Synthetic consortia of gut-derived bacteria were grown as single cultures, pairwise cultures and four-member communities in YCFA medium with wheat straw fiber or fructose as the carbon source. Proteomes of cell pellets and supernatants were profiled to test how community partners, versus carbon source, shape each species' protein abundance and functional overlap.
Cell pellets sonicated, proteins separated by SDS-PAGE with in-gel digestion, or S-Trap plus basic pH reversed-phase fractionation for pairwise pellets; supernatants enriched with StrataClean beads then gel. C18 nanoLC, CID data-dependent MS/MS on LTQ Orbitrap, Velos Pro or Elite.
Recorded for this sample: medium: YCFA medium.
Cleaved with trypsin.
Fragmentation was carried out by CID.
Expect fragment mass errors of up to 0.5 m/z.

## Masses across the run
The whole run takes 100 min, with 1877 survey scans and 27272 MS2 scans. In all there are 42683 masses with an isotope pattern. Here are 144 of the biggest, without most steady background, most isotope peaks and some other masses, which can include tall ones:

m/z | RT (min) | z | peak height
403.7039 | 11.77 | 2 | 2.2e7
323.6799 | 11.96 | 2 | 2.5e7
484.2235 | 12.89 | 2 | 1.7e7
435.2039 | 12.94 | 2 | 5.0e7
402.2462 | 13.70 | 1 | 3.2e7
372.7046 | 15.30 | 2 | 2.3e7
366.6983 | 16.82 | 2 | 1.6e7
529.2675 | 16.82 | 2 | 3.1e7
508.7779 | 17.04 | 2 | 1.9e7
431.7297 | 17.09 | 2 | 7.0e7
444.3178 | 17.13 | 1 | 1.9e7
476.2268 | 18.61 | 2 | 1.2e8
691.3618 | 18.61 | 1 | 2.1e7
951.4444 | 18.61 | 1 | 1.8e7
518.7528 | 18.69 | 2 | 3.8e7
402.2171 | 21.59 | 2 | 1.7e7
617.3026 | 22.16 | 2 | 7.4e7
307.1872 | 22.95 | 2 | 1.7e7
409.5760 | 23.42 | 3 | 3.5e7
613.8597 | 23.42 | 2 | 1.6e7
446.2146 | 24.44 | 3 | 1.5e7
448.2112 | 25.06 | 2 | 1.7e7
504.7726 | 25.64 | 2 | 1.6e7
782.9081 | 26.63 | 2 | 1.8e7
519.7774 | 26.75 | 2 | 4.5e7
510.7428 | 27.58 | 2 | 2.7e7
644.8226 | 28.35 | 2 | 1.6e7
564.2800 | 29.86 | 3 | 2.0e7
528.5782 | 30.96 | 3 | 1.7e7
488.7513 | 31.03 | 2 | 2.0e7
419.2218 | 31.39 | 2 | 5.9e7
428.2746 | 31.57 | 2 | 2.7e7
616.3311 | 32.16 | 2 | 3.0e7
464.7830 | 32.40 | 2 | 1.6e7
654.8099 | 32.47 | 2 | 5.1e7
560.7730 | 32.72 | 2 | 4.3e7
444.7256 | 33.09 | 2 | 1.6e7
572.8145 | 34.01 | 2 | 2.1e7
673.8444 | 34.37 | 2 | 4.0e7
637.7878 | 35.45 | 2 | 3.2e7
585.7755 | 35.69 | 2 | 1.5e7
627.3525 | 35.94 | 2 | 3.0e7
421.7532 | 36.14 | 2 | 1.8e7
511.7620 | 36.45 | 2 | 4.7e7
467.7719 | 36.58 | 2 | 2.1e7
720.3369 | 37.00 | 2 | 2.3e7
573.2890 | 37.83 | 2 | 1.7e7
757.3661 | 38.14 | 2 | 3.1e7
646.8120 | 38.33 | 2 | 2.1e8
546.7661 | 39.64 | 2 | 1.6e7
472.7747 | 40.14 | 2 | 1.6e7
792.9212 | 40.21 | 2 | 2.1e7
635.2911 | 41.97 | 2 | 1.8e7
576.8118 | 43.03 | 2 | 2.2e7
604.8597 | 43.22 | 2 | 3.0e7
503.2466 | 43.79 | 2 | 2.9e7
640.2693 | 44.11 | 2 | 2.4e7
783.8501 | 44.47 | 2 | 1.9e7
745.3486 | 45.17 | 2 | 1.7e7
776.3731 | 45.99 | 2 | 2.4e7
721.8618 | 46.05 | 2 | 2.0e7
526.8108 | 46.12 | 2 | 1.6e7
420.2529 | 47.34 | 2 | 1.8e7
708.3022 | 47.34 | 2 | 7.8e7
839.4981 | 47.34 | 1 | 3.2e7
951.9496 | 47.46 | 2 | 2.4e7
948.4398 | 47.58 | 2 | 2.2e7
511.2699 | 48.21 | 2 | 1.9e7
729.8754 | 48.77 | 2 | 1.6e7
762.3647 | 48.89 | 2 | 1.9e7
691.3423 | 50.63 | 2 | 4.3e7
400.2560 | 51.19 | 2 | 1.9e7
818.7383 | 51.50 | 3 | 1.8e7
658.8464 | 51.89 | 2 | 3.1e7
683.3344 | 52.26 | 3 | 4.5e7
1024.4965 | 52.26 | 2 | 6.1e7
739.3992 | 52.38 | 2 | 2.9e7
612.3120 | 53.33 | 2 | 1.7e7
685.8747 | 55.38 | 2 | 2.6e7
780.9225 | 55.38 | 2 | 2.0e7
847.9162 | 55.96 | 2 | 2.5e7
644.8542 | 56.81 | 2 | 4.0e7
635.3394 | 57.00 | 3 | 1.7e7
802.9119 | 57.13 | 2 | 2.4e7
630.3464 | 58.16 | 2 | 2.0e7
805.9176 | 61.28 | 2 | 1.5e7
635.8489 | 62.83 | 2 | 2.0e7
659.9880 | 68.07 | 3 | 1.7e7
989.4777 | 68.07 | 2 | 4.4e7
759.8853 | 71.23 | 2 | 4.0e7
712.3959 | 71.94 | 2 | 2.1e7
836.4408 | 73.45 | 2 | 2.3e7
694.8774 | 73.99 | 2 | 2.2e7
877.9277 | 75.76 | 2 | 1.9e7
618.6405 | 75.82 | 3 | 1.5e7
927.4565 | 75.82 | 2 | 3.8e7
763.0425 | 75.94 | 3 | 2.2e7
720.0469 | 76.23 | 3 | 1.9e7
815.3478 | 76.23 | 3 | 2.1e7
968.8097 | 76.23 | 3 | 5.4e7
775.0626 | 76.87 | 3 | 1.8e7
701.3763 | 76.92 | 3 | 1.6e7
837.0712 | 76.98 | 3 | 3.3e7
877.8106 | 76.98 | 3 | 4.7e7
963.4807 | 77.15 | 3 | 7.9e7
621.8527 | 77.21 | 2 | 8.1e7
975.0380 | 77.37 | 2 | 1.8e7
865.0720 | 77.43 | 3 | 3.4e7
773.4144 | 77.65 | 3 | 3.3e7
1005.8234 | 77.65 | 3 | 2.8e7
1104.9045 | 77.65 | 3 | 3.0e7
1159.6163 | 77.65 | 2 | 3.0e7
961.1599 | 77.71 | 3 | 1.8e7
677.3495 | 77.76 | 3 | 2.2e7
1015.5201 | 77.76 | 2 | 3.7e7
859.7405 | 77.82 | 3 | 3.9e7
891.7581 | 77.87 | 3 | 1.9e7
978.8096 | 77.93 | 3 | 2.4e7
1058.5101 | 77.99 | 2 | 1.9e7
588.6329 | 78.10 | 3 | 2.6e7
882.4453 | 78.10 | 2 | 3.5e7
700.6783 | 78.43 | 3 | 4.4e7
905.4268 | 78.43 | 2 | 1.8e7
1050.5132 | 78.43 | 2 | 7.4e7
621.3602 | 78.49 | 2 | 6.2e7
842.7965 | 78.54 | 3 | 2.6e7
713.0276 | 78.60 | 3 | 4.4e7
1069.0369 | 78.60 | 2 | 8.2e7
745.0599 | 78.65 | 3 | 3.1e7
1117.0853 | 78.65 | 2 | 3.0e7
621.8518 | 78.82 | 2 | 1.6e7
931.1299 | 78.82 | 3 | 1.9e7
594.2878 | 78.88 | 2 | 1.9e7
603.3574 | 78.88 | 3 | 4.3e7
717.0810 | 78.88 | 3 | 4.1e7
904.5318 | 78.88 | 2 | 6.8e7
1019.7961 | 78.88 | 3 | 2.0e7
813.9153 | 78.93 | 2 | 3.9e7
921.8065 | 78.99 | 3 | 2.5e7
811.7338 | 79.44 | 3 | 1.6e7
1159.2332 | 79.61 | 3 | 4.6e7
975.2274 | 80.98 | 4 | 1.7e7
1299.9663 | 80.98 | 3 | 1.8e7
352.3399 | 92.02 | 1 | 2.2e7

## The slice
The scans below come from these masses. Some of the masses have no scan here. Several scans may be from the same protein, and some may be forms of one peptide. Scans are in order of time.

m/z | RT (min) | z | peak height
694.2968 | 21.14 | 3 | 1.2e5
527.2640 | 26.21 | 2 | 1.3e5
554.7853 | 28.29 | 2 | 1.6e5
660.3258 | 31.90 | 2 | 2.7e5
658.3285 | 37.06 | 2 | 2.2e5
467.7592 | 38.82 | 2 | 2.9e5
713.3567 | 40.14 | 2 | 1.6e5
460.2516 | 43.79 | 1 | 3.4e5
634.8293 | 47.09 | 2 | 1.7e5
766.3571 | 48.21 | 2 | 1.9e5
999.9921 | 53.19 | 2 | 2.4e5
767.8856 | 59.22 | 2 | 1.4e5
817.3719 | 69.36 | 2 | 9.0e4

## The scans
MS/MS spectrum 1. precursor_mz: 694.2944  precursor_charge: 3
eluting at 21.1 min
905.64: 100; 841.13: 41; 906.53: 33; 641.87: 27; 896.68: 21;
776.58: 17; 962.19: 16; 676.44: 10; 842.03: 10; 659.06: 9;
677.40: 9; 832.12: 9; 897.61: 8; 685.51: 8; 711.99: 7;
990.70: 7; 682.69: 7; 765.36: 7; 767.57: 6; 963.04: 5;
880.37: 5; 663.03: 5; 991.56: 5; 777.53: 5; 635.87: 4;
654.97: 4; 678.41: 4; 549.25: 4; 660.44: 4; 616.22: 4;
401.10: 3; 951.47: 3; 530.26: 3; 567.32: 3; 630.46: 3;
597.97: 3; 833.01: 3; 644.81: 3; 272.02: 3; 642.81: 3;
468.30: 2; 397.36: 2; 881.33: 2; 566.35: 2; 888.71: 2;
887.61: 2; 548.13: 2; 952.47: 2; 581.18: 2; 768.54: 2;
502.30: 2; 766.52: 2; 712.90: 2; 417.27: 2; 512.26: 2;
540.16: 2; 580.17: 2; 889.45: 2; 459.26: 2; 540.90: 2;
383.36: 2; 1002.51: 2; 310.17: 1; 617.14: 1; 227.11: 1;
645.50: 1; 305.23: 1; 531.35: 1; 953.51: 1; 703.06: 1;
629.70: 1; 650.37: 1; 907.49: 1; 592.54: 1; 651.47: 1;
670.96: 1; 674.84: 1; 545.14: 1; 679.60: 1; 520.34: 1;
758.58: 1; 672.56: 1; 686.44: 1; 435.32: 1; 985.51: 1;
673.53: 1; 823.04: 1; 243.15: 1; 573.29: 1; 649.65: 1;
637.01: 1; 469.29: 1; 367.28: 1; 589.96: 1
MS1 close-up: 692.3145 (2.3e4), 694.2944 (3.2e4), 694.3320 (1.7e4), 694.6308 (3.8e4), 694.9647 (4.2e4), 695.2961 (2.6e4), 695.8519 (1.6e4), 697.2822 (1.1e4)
Peak labels:
549.25 → y5
765.36 → y7
880.37 → y8
951.47 → y9
711.99 → y13++
776.58 → y14++
841.13 → y15++
905.64 → y16++
962.19 → y17++
641.87 → y17+++
401.10 → b4
530.26 → b5
659.06 → b12++
896.68 → y16-H2O++ or y16-NH3++
531.35 → b5 isotope
766.52 → y7 isotope
881.33 → y8 isotope
952.47 → y9 isotope
Top hit: TGIEEENNDKADSEEDSAK, probability 0.99

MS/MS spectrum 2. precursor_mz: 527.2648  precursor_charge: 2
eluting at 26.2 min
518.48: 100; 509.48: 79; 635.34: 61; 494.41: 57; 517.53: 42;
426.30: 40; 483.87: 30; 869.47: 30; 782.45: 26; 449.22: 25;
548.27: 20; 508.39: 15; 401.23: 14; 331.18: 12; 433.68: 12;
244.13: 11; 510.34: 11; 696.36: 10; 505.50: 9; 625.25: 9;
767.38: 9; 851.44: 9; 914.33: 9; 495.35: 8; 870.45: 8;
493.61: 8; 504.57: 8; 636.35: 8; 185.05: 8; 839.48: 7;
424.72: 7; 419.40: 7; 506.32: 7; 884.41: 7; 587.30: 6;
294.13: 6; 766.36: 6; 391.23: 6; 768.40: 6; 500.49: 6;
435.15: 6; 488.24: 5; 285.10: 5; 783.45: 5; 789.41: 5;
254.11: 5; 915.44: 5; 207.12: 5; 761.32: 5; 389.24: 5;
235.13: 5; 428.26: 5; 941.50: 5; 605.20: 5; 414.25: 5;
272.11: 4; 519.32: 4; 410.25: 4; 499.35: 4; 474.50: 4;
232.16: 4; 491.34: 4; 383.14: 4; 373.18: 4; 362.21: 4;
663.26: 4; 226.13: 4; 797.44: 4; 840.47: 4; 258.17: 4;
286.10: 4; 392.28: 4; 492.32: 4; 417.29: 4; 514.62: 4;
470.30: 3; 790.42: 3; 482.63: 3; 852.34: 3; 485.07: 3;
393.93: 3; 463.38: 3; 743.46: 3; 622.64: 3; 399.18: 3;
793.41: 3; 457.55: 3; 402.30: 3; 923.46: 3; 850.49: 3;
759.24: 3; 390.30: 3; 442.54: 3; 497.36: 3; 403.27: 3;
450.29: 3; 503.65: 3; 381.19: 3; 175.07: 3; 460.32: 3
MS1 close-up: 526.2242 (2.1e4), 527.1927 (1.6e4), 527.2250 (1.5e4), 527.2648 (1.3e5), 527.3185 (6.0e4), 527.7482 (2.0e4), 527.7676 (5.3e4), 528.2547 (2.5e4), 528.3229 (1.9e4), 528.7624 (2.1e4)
Peak labels:
362.21 → y3
449.22 → y4
548.27 → y5
635.34 → y6
782.45 → y7
869.47 → y8
483.87 → y9++
185.05 → b2
272.11 → b3
605.20 → b6
851.44 → y8-H2O
426.30 → y8-H2O++
254.11 → b3-H2O
401.23 → b4-H2O
488.24 → b5-H2O
587.30 → b6-H2O
244.13 → a3
391.23 → a4
518.48 → precursor-H2O++
402.30 → b4-H2O isotope
450.29 → y4 isotope
636.35 → y6 isotope
783.45 → y7 isotope
870.45 → y8 isotope
Top hit: SPSFSVSQSK, probability 0.98

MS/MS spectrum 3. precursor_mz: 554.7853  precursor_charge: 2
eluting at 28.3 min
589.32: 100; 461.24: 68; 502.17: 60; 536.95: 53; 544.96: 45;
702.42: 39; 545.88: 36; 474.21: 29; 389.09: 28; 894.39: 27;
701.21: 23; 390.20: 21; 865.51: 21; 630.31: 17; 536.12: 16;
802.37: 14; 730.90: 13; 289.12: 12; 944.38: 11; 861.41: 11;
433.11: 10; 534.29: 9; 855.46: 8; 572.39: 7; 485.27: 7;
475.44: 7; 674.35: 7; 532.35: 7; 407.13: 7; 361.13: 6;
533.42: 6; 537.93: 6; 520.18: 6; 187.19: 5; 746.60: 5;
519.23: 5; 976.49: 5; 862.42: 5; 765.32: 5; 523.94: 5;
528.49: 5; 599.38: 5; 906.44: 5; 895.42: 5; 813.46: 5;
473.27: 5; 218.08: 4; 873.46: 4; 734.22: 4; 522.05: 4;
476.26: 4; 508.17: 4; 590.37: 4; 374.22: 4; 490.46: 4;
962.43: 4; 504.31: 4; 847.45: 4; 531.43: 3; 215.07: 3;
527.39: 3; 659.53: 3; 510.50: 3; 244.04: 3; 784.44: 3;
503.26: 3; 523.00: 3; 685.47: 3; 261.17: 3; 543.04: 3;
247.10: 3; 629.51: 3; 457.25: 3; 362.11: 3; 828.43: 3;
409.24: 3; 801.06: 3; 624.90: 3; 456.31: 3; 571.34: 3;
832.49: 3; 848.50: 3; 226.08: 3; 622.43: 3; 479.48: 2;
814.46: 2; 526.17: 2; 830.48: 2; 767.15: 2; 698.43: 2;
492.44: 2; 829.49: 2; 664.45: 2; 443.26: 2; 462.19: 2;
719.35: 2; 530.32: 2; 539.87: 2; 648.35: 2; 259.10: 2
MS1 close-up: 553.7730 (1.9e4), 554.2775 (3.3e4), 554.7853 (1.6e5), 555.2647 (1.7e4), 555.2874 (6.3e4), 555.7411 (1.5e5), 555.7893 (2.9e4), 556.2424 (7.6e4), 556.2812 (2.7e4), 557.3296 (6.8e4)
Peak labels:
218.08 → y2
289.12 → y3
461.24 → y5
589.32 → y6
702.42 → y7
865.51 → y8
433.11 → y8++
244.04 → b2
407.13 → b3
520.18 → b4
648.35 → b5
719.35 → b6
443.26 → y5-H2O
571.34 → y6-H2O
847.45 → y8-H2O
226.08 → b2-H2O
389.09 → b3-H2O
502.17 → b4-H2O
630.31 → b5-H2O
701.21 → b6-H2O
802.37 → b7-H2O
873.46 → b8-H2O
944.38 → b9-H2O
462.19 → y5 isotope
590.37 → y6 isotope
Top hit: ENYIQATAAK, probability 0.99

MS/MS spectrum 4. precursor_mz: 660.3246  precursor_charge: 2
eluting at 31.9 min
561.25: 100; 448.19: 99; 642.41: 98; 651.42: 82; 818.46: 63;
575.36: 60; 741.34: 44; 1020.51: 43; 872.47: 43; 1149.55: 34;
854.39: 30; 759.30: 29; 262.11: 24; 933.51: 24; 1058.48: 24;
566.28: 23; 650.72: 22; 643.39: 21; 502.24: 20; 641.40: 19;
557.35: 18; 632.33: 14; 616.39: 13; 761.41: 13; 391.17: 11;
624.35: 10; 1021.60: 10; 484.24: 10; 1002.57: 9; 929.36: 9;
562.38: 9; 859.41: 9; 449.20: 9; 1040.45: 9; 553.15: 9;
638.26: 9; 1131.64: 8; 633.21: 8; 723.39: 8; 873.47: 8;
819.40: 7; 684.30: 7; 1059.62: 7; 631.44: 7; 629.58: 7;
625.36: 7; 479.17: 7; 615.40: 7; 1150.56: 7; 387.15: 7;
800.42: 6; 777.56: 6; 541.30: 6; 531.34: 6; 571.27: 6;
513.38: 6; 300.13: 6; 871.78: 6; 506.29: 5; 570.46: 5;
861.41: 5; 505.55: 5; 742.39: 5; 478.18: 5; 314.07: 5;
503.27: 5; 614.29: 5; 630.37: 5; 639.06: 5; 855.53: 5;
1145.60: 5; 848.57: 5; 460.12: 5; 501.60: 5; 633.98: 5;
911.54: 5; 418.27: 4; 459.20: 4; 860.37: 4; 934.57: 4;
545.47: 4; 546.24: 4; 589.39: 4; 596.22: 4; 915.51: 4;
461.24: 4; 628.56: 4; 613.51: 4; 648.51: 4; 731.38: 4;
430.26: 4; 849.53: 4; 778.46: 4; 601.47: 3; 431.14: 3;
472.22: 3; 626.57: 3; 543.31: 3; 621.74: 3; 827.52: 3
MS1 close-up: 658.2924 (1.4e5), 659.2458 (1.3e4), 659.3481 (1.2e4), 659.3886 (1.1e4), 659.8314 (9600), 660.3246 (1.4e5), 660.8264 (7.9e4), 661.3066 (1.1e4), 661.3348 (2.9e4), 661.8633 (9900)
Peak labels:
262.11 → y2
391.17 → y3
448.19 → y4
561.25 → y5
761.41 → y7
818.46 → y8
933.51 → y9
1020.51 → y10
1149.55 → y11
575.36 → y11++
300.13 → b3
387.15 → b4
502.24 → b5
759.30 → b8
872.47 → b9
929.36 → b10
1058.48 → b11
1145.60 → b12
430.26 → y4-H2O
543.31 → y5-H2O
800.42 → y8-H2O
915.51 → y9-H2O
1002.57 → y10-H2O
566.28 → y11-H2O++
484.24 → b5-H2O
541.30 → b6-H2O
741.34 → b8-H2O
854.39 → b9-H2O
1040.45 → b11-H2O
632.33 → a7
731.38 → a8
651.42 → precursor-H2O++
449.20 → y4 isotope
503.27 → b5 isotope
562.38 → y5 isotope
742.39 → b8-H2O isotope
819.40 → y8 isotope
855.53 → b9-H2O isotope
873.47 → b9 isotope
934.57 → y9 isotope
1021.60 → y10 isotope
1059.62 → b11 isotope
1150.56 → y11 isotope
Top hit: AVESDGTVLGESR, probability 0.99

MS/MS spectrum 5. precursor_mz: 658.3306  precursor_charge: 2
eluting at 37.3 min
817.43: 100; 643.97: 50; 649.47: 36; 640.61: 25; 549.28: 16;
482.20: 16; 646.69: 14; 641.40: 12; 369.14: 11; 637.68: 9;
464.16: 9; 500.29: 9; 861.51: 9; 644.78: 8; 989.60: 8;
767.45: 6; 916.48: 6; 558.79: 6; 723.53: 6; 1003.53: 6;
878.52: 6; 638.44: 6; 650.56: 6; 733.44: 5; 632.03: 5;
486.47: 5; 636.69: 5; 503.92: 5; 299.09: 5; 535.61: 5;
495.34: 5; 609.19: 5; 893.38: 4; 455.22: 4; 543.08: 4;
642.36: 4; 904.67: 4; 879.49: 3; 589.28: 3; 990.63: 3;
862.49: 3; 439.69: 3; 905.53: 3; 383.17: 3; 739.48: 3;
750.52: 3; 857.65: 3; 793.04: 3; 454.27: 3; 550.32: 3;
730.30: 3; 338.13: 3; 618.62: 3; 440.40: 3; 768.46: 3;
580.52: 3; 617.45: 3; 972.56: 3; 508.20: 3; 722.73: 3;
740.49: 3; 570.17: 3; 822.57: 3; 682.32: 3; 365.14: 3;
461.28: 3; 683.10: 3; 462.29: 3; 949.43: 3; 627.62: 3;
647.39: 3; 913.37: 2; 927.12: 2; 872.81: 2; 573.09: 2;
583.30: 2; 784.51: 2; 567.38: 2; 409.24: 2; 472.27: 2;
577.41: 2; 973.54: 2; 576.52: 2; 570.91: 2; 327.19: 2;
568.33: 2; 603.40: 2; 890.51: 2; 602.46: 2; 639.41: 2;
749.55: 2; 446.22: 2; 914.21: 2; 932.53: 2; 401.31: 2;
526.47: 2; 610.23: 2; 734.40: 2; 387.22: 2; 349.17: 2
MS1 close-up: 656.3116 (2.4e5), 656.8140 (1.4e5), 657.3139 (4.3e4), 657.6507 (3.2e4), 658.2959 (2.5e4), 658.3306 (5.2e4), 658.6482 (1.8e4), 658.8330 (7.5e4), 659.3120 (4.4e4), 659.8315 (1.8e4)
Peak labels:
349.17 → y3
549.28 → y5
733.44 → y7
861.51 → y8
989.60 → y9
327.19 → b2
455.22 → b3
583.30 → b4
767.45 → b6
972.56 → y9-NH3
649.47 → precursor-H2O++
550.32 → y5 isotope
734.40 → y7 isotope
768.46 → b6 isotope
862.49 → y8 isotope
990.63 → y9 isotope
Top hit: YYQQAISIDSK, probability 0.99

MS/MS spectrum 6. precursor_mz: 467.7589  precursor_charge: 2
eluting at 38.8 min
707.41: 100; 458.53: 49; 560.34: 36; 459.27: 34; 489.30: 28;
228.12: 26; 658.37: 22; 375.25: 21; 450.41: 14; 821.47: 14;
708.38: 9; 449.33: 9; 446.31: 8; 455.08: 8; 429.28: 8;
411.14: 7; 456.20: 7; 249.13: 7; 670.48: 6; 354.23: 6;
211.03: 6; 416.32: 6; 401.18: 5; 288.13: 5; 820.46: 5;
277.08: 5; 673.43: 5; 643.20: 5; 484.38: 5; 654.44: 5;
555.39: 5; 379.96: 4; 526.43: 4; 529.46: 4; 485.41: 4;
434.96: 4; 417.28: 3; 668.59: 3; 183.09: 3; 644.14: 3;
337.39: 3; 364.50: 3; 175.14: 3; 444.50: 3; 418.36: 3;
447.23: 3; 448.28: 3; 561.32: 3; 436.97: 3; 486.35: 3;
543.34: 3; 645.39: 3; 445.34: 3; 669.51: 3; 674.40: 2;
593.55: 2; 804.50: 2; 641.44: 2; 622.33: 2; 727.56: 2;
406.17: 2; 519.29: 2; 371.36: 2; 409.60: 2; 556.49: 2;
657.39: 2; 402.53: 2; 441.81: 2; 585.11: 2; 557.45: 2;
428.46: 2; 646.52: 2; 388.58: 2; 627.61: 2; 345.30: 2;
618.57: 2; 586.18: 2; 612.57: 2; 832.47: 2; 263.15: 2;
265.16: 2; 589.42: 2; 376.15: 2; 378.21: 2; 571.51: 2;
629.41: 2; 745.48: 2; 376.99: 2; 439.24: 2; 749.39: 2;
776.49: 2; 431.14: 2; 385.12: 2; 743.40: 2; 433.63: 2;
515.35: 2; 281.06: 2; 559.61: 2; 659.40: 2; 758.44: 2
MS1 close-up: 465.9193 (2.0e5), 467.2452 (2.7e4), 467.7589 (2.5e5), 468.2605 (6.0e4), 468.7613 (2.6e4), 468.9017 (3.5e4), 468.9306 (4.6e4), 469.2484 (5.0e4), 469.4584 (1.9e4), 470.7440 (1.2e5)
Peak labels:
446.31 → y3
560.34 → y4
707.41 → y5
821.47 → y6
228.12 → b2
375.25 → b3
489.30 → b4
429.28 → y3-NH3
543.34 → y4-NH3
657.39 → b5-H2O
658.37 → b5-NH3
458.53 → precursor-H2O++
376.15 → b3 isotope
447.23 → y3 isotope
561.32 → y4 isotope
659.40 → b5-NH3 isotope
708.38 → y5 isotope
Top hit: INFNWLK, probability 0.45

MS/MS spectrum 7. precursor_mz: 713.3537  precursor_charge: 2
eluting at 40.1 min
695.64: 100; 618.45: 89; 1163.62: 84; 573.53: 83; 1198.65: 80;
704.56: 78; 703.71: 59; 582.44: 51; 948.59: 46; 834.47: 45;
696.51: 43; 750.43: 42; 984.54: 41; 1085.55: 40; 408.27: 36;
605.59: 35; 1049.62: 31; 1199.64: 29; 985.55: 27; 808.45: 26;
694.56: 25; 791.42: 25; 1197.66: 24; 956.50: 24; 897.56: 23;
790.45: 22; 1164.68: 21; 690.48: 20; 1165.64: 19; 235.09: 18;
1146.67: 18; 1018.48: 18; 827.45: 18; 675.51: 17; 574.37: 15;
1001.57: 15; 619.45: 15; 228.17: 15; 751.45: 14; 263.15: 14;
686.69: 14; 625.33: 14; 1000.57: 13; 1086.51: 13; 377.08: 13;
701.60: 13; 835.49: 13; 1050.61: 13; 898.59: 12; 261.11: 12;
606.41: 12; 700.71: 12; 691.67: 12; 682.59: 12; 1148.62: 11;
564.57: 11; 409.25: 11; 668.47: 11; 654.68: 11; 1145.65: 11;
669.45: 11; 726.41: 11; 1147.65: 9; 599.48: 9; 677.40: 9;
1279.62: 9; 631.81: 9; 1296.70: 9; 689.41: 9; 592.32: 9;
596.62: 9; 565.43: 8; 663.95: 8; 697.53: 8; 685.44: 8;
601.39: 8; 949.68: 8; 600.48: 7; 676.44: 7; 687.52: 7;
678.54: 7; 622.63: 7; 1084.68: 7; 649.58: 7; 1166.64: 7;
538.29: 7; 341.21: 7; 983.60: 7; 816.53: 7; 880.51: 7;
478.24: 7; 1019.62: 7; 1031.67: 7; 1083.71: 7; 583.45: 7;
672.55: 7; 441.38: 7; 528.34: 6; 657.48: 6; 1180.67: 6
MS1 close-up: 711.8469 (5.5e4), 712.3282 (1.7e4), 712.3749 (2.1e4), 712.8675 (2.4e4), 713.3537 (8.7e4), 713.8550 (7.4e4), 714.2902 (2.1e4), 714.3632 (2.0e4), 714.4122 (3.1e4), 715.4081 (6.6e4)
Peak labels:
261.11 → y2
408.27 → y3
618.45 → y5
834.47 → y7
948.59 → y8
1049.62 → y9
1163.62 → y10
582.44 → y10++
263.15 → b2
478.24 → b4
592.32 → b5
808.45 → b7
1018.48 → b9
1279.62 → b11
601.39 → y5-NH3
816.53 → y7-H2O
1031.67 → y9-H2O
1145.65 → y10-H2O
1146.67 → y10-NH3
689.41 → b6-H2O
790.45 → b7-H2O
791.42 → b7-NH3
1000.57 → b9-H2O
1001.57 → b9-NH3
1148.62 → b10-NH3
704.56 → precursor-H2O++
409.25 → y3 isotope
619.45 → y5 isotope
835.49 → y7 isotope
949.68 → y8 isotope
1019.62 → b9 isotope
1050.61 → y9 isotope
1164.68 → y10 isotope
Top hit: YVNTNDTPIFNK, probability 0.99

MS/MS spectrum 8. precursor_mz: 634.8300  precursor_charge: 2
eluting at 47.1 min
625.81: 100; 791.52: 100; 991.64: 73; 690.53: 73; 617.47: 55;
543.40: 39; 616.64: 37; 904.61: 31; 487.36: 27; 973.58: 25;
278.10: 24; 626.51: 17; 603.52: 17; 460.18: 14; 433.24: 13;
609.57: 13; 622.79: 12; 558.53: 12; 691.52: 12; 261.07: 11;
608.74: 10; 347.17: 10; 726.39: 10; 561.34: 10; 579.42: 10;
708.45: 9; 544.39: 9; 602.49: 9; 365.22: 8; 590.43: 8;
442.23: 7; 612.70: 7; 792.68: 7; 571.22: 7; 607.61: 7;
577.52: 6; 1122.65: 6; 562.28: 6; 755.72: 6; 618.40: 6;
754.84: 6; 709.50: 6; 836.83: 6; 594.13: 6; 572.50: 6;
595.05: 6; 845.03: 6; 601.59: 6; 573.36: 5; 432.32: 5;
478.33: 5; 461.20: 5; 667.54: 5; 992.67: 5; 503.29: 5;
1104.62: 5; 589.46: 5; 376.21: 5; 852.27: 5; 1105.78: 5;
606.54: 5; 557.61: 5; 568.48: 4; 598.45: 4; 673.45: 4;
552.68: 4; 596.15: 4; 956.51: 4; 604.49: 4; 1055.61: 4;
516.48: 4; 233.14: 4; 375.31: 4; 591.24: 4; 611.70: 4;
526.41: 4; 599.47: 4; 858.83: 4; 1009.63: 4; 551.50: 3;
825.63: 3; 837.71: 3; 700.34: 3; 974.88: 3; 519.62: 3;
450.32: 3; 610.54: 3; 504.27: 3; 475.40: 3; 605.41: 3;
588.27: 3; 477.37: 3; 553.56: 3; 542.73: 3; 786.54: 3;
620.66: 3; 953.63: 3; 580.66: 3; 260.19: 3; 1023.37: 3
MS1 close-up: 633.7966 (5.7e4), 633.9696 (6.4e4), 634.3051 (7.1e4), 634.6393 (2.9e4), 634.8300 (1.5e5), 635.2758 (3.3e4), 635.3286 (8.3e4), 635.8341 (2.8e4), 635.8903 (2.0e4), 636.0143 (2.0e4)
Peak labels:
543.40 → y5
690.53 → y6
791.52 → y7
904.61 → y8
991.64 → y9
278.10 → b2
365.22 → b3
478.33 → b4
579.42 → b5
726.39 → b6
1122.65 → b10
526.41 → y5-NH3
673.45 → y6-NH3
973.58 → y9-H2O
487.36 → y9-H2O++
260.19 → b2-H2O
261.07 → b2-NH3
347.17 → b3-H2O
460.18 → b4-H2O
561.34 → b5-H2O
708.45 → b6-H2O
1104.62 → b10-H2O
450.32 → a4
625.81 → precursor-H2O++
544.39 → y5 isotope
691.52 → y6 isotope
792.68 → y7 isotope
992.67 → y9 isotope
Top hit: YNSLTFPEAVK, probability 0.99

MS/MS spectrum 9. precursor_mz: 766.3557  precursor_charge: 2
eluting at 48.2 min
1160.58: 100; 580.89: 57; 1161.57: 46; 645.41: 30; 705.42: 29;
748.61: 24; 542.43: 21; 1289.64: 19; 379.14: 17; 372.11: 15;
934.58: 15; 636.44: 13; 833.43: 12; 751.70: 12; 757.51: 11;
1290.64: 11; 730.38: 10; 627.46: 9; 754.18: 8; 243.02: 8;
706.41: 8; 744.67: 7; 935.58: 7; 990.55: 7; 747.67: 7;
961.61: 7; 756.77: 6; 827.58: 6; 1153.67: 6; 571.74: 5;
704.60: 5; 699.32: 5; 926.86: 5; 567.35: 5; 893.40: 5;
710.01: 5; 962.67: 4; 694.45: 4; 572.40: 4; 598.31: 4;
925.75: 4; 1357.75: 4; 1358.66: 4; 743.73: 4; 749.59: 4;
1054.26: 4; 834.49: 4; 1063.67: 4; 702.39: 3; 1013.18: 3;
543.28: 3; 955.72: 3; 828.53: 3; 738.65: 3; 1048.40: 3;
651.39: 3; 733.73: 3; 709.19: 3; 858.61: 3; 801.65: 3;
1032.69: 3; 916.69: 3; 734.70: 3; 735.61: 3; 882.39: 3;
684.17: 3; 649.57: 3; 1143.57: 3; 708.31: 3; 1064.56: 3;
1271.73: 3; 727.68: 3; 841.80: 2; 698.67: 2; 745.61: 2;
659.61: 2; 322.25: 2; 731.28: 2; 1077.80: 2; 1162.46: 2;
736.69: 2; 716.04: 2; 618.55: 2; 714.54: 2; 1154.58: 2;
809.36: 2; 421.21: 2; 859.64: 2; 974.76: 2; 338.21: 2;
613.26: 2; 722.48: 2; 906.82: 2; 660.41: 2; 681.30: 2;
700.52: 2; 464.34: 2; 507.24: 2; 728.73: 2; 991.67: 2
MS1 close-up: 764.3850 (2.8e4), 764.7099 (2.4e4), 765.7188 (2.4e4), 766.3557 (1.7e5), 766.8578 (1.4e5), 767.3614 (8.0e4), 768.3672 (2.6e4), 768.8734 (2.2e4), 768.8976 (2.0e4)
Peak labels:
322.25 → y2
379.14 → y3
542.43 → y4
705.42 → y5
833.43 → y6
934.58 → y7
1063.67 → y8
1160.58 → y9
580.89 → y9++
1289.64 → y10
645.41 → y10++
243.02 → b2
372.11 → b3
598.31 → b5
699.32 → b6
990.55 → b8
1153.67 → b9
1357.75 → b11
1143.57 → y9-NH3
636.44 → y10-H2O++
681.30 → b6-H2O
809.36 → b7-H2O
757.51 → precursor-H2O++
543.28 → y4 isotope
706.41 → y5 isotope
834.49 → y6 isotope
935.58 → y7 isotope
991.67 → b8 isotope
1064.56 → y8 isotope
1154.58 → b9 isotope
1161.57 → y9 isotope
1290.64 → y10 isotope
1358.66 → b11 isotope
Top hit: IEEPETQYYGFR, probability 0.99

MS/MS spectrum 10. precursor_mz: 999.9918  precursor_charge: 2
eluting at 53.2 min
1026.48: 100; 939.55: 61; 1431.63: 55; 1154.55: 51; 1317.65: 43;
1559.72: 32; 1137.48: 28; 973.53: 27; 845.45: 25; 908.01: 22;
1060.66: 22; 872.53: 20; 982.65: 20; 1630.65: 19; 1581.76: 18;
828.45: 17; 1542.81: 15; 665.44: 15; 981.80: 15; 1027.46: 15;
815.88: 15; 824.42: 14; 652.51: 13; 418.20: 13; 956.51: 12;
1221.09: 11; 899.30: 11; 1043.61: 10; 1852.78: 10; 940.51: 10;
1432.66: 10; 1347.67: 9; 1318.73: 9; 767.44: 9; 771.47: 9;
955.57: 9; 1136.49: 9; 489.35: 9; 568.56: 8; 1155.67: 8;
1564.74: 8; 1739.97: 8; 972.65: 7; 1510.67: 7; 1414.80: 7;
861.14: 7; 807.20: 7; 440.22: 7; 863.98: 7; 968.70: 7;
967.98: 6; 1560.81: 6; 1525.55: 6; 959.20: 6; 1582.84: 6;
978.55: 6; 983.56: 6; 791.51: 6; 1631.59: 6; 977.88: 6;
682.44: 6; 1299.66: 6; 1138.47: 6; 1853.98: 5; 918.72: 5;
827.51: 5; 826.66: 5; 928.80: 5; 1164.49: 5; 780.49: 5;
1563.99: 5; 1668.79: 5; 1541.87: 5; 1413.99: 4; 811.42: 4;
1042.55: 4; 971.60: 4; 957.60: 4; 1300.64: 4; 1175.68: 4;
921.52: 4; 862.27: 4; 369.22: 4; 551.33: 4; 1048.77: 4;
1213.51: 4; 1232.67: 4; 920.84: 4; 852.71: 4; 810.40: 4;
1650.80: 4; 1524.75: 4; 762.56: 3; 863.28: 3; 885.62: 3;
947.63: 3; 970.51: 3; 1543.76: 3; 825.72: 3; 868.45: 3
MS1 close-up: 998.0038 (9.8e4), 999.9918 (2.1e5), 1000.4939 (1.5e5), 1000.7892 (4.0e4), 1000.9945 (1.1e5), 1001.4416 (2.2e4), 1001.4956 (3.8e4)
Peak labels:
418.20 → y4
489.35 → y5
652.51 → y6
767.44 → y7
824.42 → y8
939.55 → y9
1026.48 → y10
1154.55 → y11
1317.65 → y12
1431.63 → y13
1559.72 → y14
780.49 → y14++
1630.65 → y15
815.88 → y15++
872.53 → y16++
908.01 → y17++
369.22 → b4
440.22 → b5
682.44 → b7
845.45 → b8
973.53 → b9
1060.66 → b10
1175.68 → b11
1232.67 → b12
1347.67 → b13
1510.67 → b14
1581.76 → b15
1668.79 → b16
1852.78 → b18
921.52 → y9-H2O
1136.49 → y11-H2O
1137.48 → y11-NH3
1299.66 → y12-H2O
771.47 → y14-H2O++
551.33 → b6-NH3
665.44 → b7-NH3
827.51 → b8-H2O
828.45 → b8-NH3
956.51 → b9-NH3
1042.55 → b10-H2O
1043.61 → b10-NH3
1564.74 → b15-NH3
1650.80 → b16-H2O
955.57 → b9-H2O or y18-H2O++
940.51 → y9 isotope
957.60 → b9-NH3 isotope
1027.46 → y10 isotope
1138.47 → y11-NH3 isotope
1155.67 → y11 isotope
1318.73 → y12 isotope
1432.66 → y13 isotope
1560.81 → y14 isotope
1582.84 → b15 isotope
1631.59 → y15 isotope
Top hit: ALALAQNYQSN[Deamidated]GDYASAIK, probability 0.99

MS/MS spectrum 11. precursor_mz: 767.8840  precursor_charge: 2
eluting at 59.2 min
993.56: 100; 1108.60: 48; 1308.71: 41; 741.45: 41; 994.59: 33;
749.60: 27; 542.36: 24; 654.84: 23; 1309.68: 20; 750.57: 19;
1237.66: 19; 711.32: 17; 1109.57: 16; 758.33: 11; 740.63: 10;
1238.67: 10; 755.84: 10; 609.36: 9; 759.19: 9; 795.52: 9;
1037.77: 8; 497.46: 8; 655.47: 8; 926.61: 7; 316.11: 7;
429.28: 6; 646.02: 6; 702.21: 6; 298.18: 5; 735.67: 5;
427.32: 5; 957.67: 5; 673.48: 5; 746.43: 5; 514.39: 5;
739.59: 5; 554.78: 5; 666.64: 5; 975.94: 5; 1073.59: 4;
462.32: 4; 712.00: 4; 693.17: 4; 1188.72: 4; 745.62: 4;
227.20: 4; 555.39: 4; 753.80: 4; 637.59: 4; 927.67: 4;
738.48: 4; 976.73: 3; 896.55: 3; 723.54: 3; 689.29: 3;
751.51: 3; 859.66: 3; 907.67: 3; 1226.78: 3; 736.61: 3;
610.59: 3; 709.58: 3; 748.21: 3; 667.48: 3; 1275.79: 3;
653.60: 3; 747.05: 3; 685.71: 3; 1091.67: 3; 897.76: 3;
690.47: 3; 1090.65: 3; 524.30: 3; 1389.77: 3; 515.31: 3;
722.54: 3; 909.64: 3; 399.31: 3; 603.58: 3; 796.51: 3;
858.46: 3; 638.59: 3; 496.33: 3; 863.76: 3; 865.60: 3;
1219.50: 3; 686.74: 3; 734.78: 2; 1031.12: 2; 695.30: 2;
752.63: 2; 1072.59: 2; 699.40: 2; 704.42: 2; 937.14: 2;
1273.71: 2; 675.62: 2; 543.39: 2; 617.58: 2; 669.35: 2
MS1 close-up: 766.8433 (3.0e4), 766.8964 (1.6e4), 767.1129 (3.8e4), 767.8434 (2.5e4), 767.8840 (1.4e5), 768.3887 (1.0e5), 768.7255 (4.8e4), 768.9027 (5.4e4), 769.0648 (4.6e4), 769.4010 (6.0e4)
Peak labels:
462.32 → y4
609.36 → y5
738.48 → y6
795.52 → y7
896.55 → y8
993.56 → y9
1108.60 → y10
1237.66 → y11
1308.71 → y12
654.84 → y12++
711.32 → y13++
227.20 → b2
427.32 → b4
542.36 → b5
740.63 → b7
926.61 → b9
1073.59 → b10
1188.72 → b11
1275.79 → b12
1090.65 → y10-H2O
1091.67 → y10-NH3
524.30 → b5-H2O
722.54 → b7-H2O
399.31 → a4
514.39 → a5
543.39 → b5 isotope
796.51 → y7 isotope
927.67 → b9 isotope
994.59 → y9 isotope
1109.57 → y10 isotope
1238.67 → y11 isotope
1309.68 → y12 isotope
Top hit: ILAEDPTGEFDSLK, probability 0.99

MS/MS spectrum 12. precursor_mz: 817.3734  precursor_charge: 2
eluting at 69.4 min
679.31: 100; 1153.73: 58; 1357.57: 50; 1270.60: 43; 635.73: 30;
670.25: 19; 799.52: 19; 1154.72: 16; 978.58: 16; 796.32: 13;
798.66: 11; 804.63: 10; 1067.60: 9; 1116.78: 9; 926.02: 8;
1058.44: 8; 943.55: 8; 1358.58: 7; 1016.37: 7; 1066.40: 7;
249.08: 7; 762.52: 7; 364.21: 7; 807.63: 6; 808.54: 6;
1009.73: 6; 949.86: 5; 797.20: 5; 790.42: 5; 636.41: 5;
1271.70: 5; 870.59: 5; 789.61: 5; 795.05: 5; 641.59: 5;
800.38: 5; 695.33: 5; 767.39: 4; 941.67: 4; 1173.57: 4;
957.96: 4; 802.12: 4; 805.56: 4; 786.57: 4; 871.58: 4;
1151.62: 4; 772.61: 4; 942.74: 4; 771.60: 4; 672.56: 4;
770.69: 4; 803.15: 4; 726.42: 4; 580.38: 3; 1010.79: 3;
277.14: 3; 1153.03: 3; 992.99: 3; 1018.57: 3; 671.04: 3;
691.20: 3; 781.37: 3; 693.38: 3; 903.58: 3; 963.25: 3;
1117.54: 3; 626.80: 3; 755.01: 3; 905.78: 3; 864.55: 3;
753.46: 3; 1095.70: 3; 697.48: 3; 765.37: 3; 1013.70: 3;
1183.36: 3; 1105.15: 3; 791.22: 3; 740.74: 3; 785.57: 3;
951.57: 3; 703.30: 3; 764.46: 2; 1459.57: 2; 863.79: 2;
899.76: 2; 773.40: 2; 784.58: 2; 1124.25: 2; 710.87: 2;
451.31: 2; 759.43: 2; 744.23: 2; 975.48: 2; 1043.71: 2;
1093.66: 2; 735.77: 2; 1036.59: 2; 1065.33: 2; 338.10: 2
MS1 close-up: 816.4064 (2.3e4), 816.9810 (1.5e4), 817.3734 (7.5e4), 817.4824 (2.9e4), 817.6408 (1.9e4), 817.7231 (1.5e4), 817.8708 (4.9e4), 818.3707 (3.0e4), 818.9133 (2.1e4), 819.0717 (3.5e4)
Peak labels:
338.10 → y2
451.31 → y3
580.38 → y4
695.33 → y5
796.32 → y6
943.55 → y7
1058.44 → y8
1173.57 → y9
1270.60 → y10
635.73 → y10++
1357.57 → y11
679.31 → y11++
277.14 → b2
364.21 → b3
691.20 → b6
1459.57 → b12
670.25 → y11-H2O++
249.08 → a2
797.20 → y6 isotope
1271.70 → y10 isotope
1358.58 → y11 isotope
Top hit: YISPDDFTDELYR, probability 0.99

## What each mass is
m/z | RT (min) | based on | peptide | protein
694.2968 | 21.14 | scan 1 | TGIEEENNDKADSEEDSAK | Uncharacterized protein (A0A1M5QJ88)
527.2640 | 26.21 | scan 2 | SPSFSVSQSK | dnaG
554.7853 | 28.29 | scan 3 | ENYIQATAAK | dnaG
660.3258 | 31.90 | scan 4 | AVESDGTVLGESR | Uncharacterized protein (A0A1M5Z2K8)
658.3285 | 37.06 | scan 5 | YYQQAISIDSK | Uncharacterized protein (A0A1M5QJ88)
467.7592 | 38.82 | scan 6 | INFNWLK (only a guess) | -
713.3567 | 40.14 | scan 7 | YVNTNDTPIFNK | dnaG
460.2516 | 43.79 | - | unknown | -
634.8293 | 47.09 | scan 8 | YNSLTFPEAVK | dnaG
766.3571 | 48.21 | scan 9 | IEEPETQYYGFR | Uncharacterized protein (A0A1M5Z2K8)
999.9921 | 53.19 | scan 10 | ALALAQNYQSN[Deamidated]GDYASAIK | Uncharacterized protein (A0A1M5QJ88)
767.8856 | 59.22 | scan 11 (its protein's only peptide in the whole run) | ILAEDPTGEFDSLK | Glycosyltransferase involved in cell wall bisynthesis (A0A1M5Z837) (rests on one peptide)
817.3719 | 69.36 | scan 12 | YISPDDFTDELYR | dnaG

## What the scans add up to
- Scans 1, 5 and 10: 3 peptides of Uncharacterized protein (SAMN02745229_00324, A0A1M5QJ88, Butyrivibrio fibrisolvens). These scans cover residues 127-145 and 190-219 of its 754 residues.
- Scans 2, 3, 7, 8 and 12: 5 peptides of DNA primase (dnaG, A0A1M5YJT9, Butyrivibrio fibrisolvens). These scans cover residues 45-54, 75-85, 228-239, 402-411 and 479-491 of its 594 residues.
- Scans 4 and 9: 2 peptides of Uncharacterized protein (SAMN02745229_01928, A0A1M5Z2K8, Butyrivibrio fibrisolvens). These scans cover residues 392-416 of its 424 residues.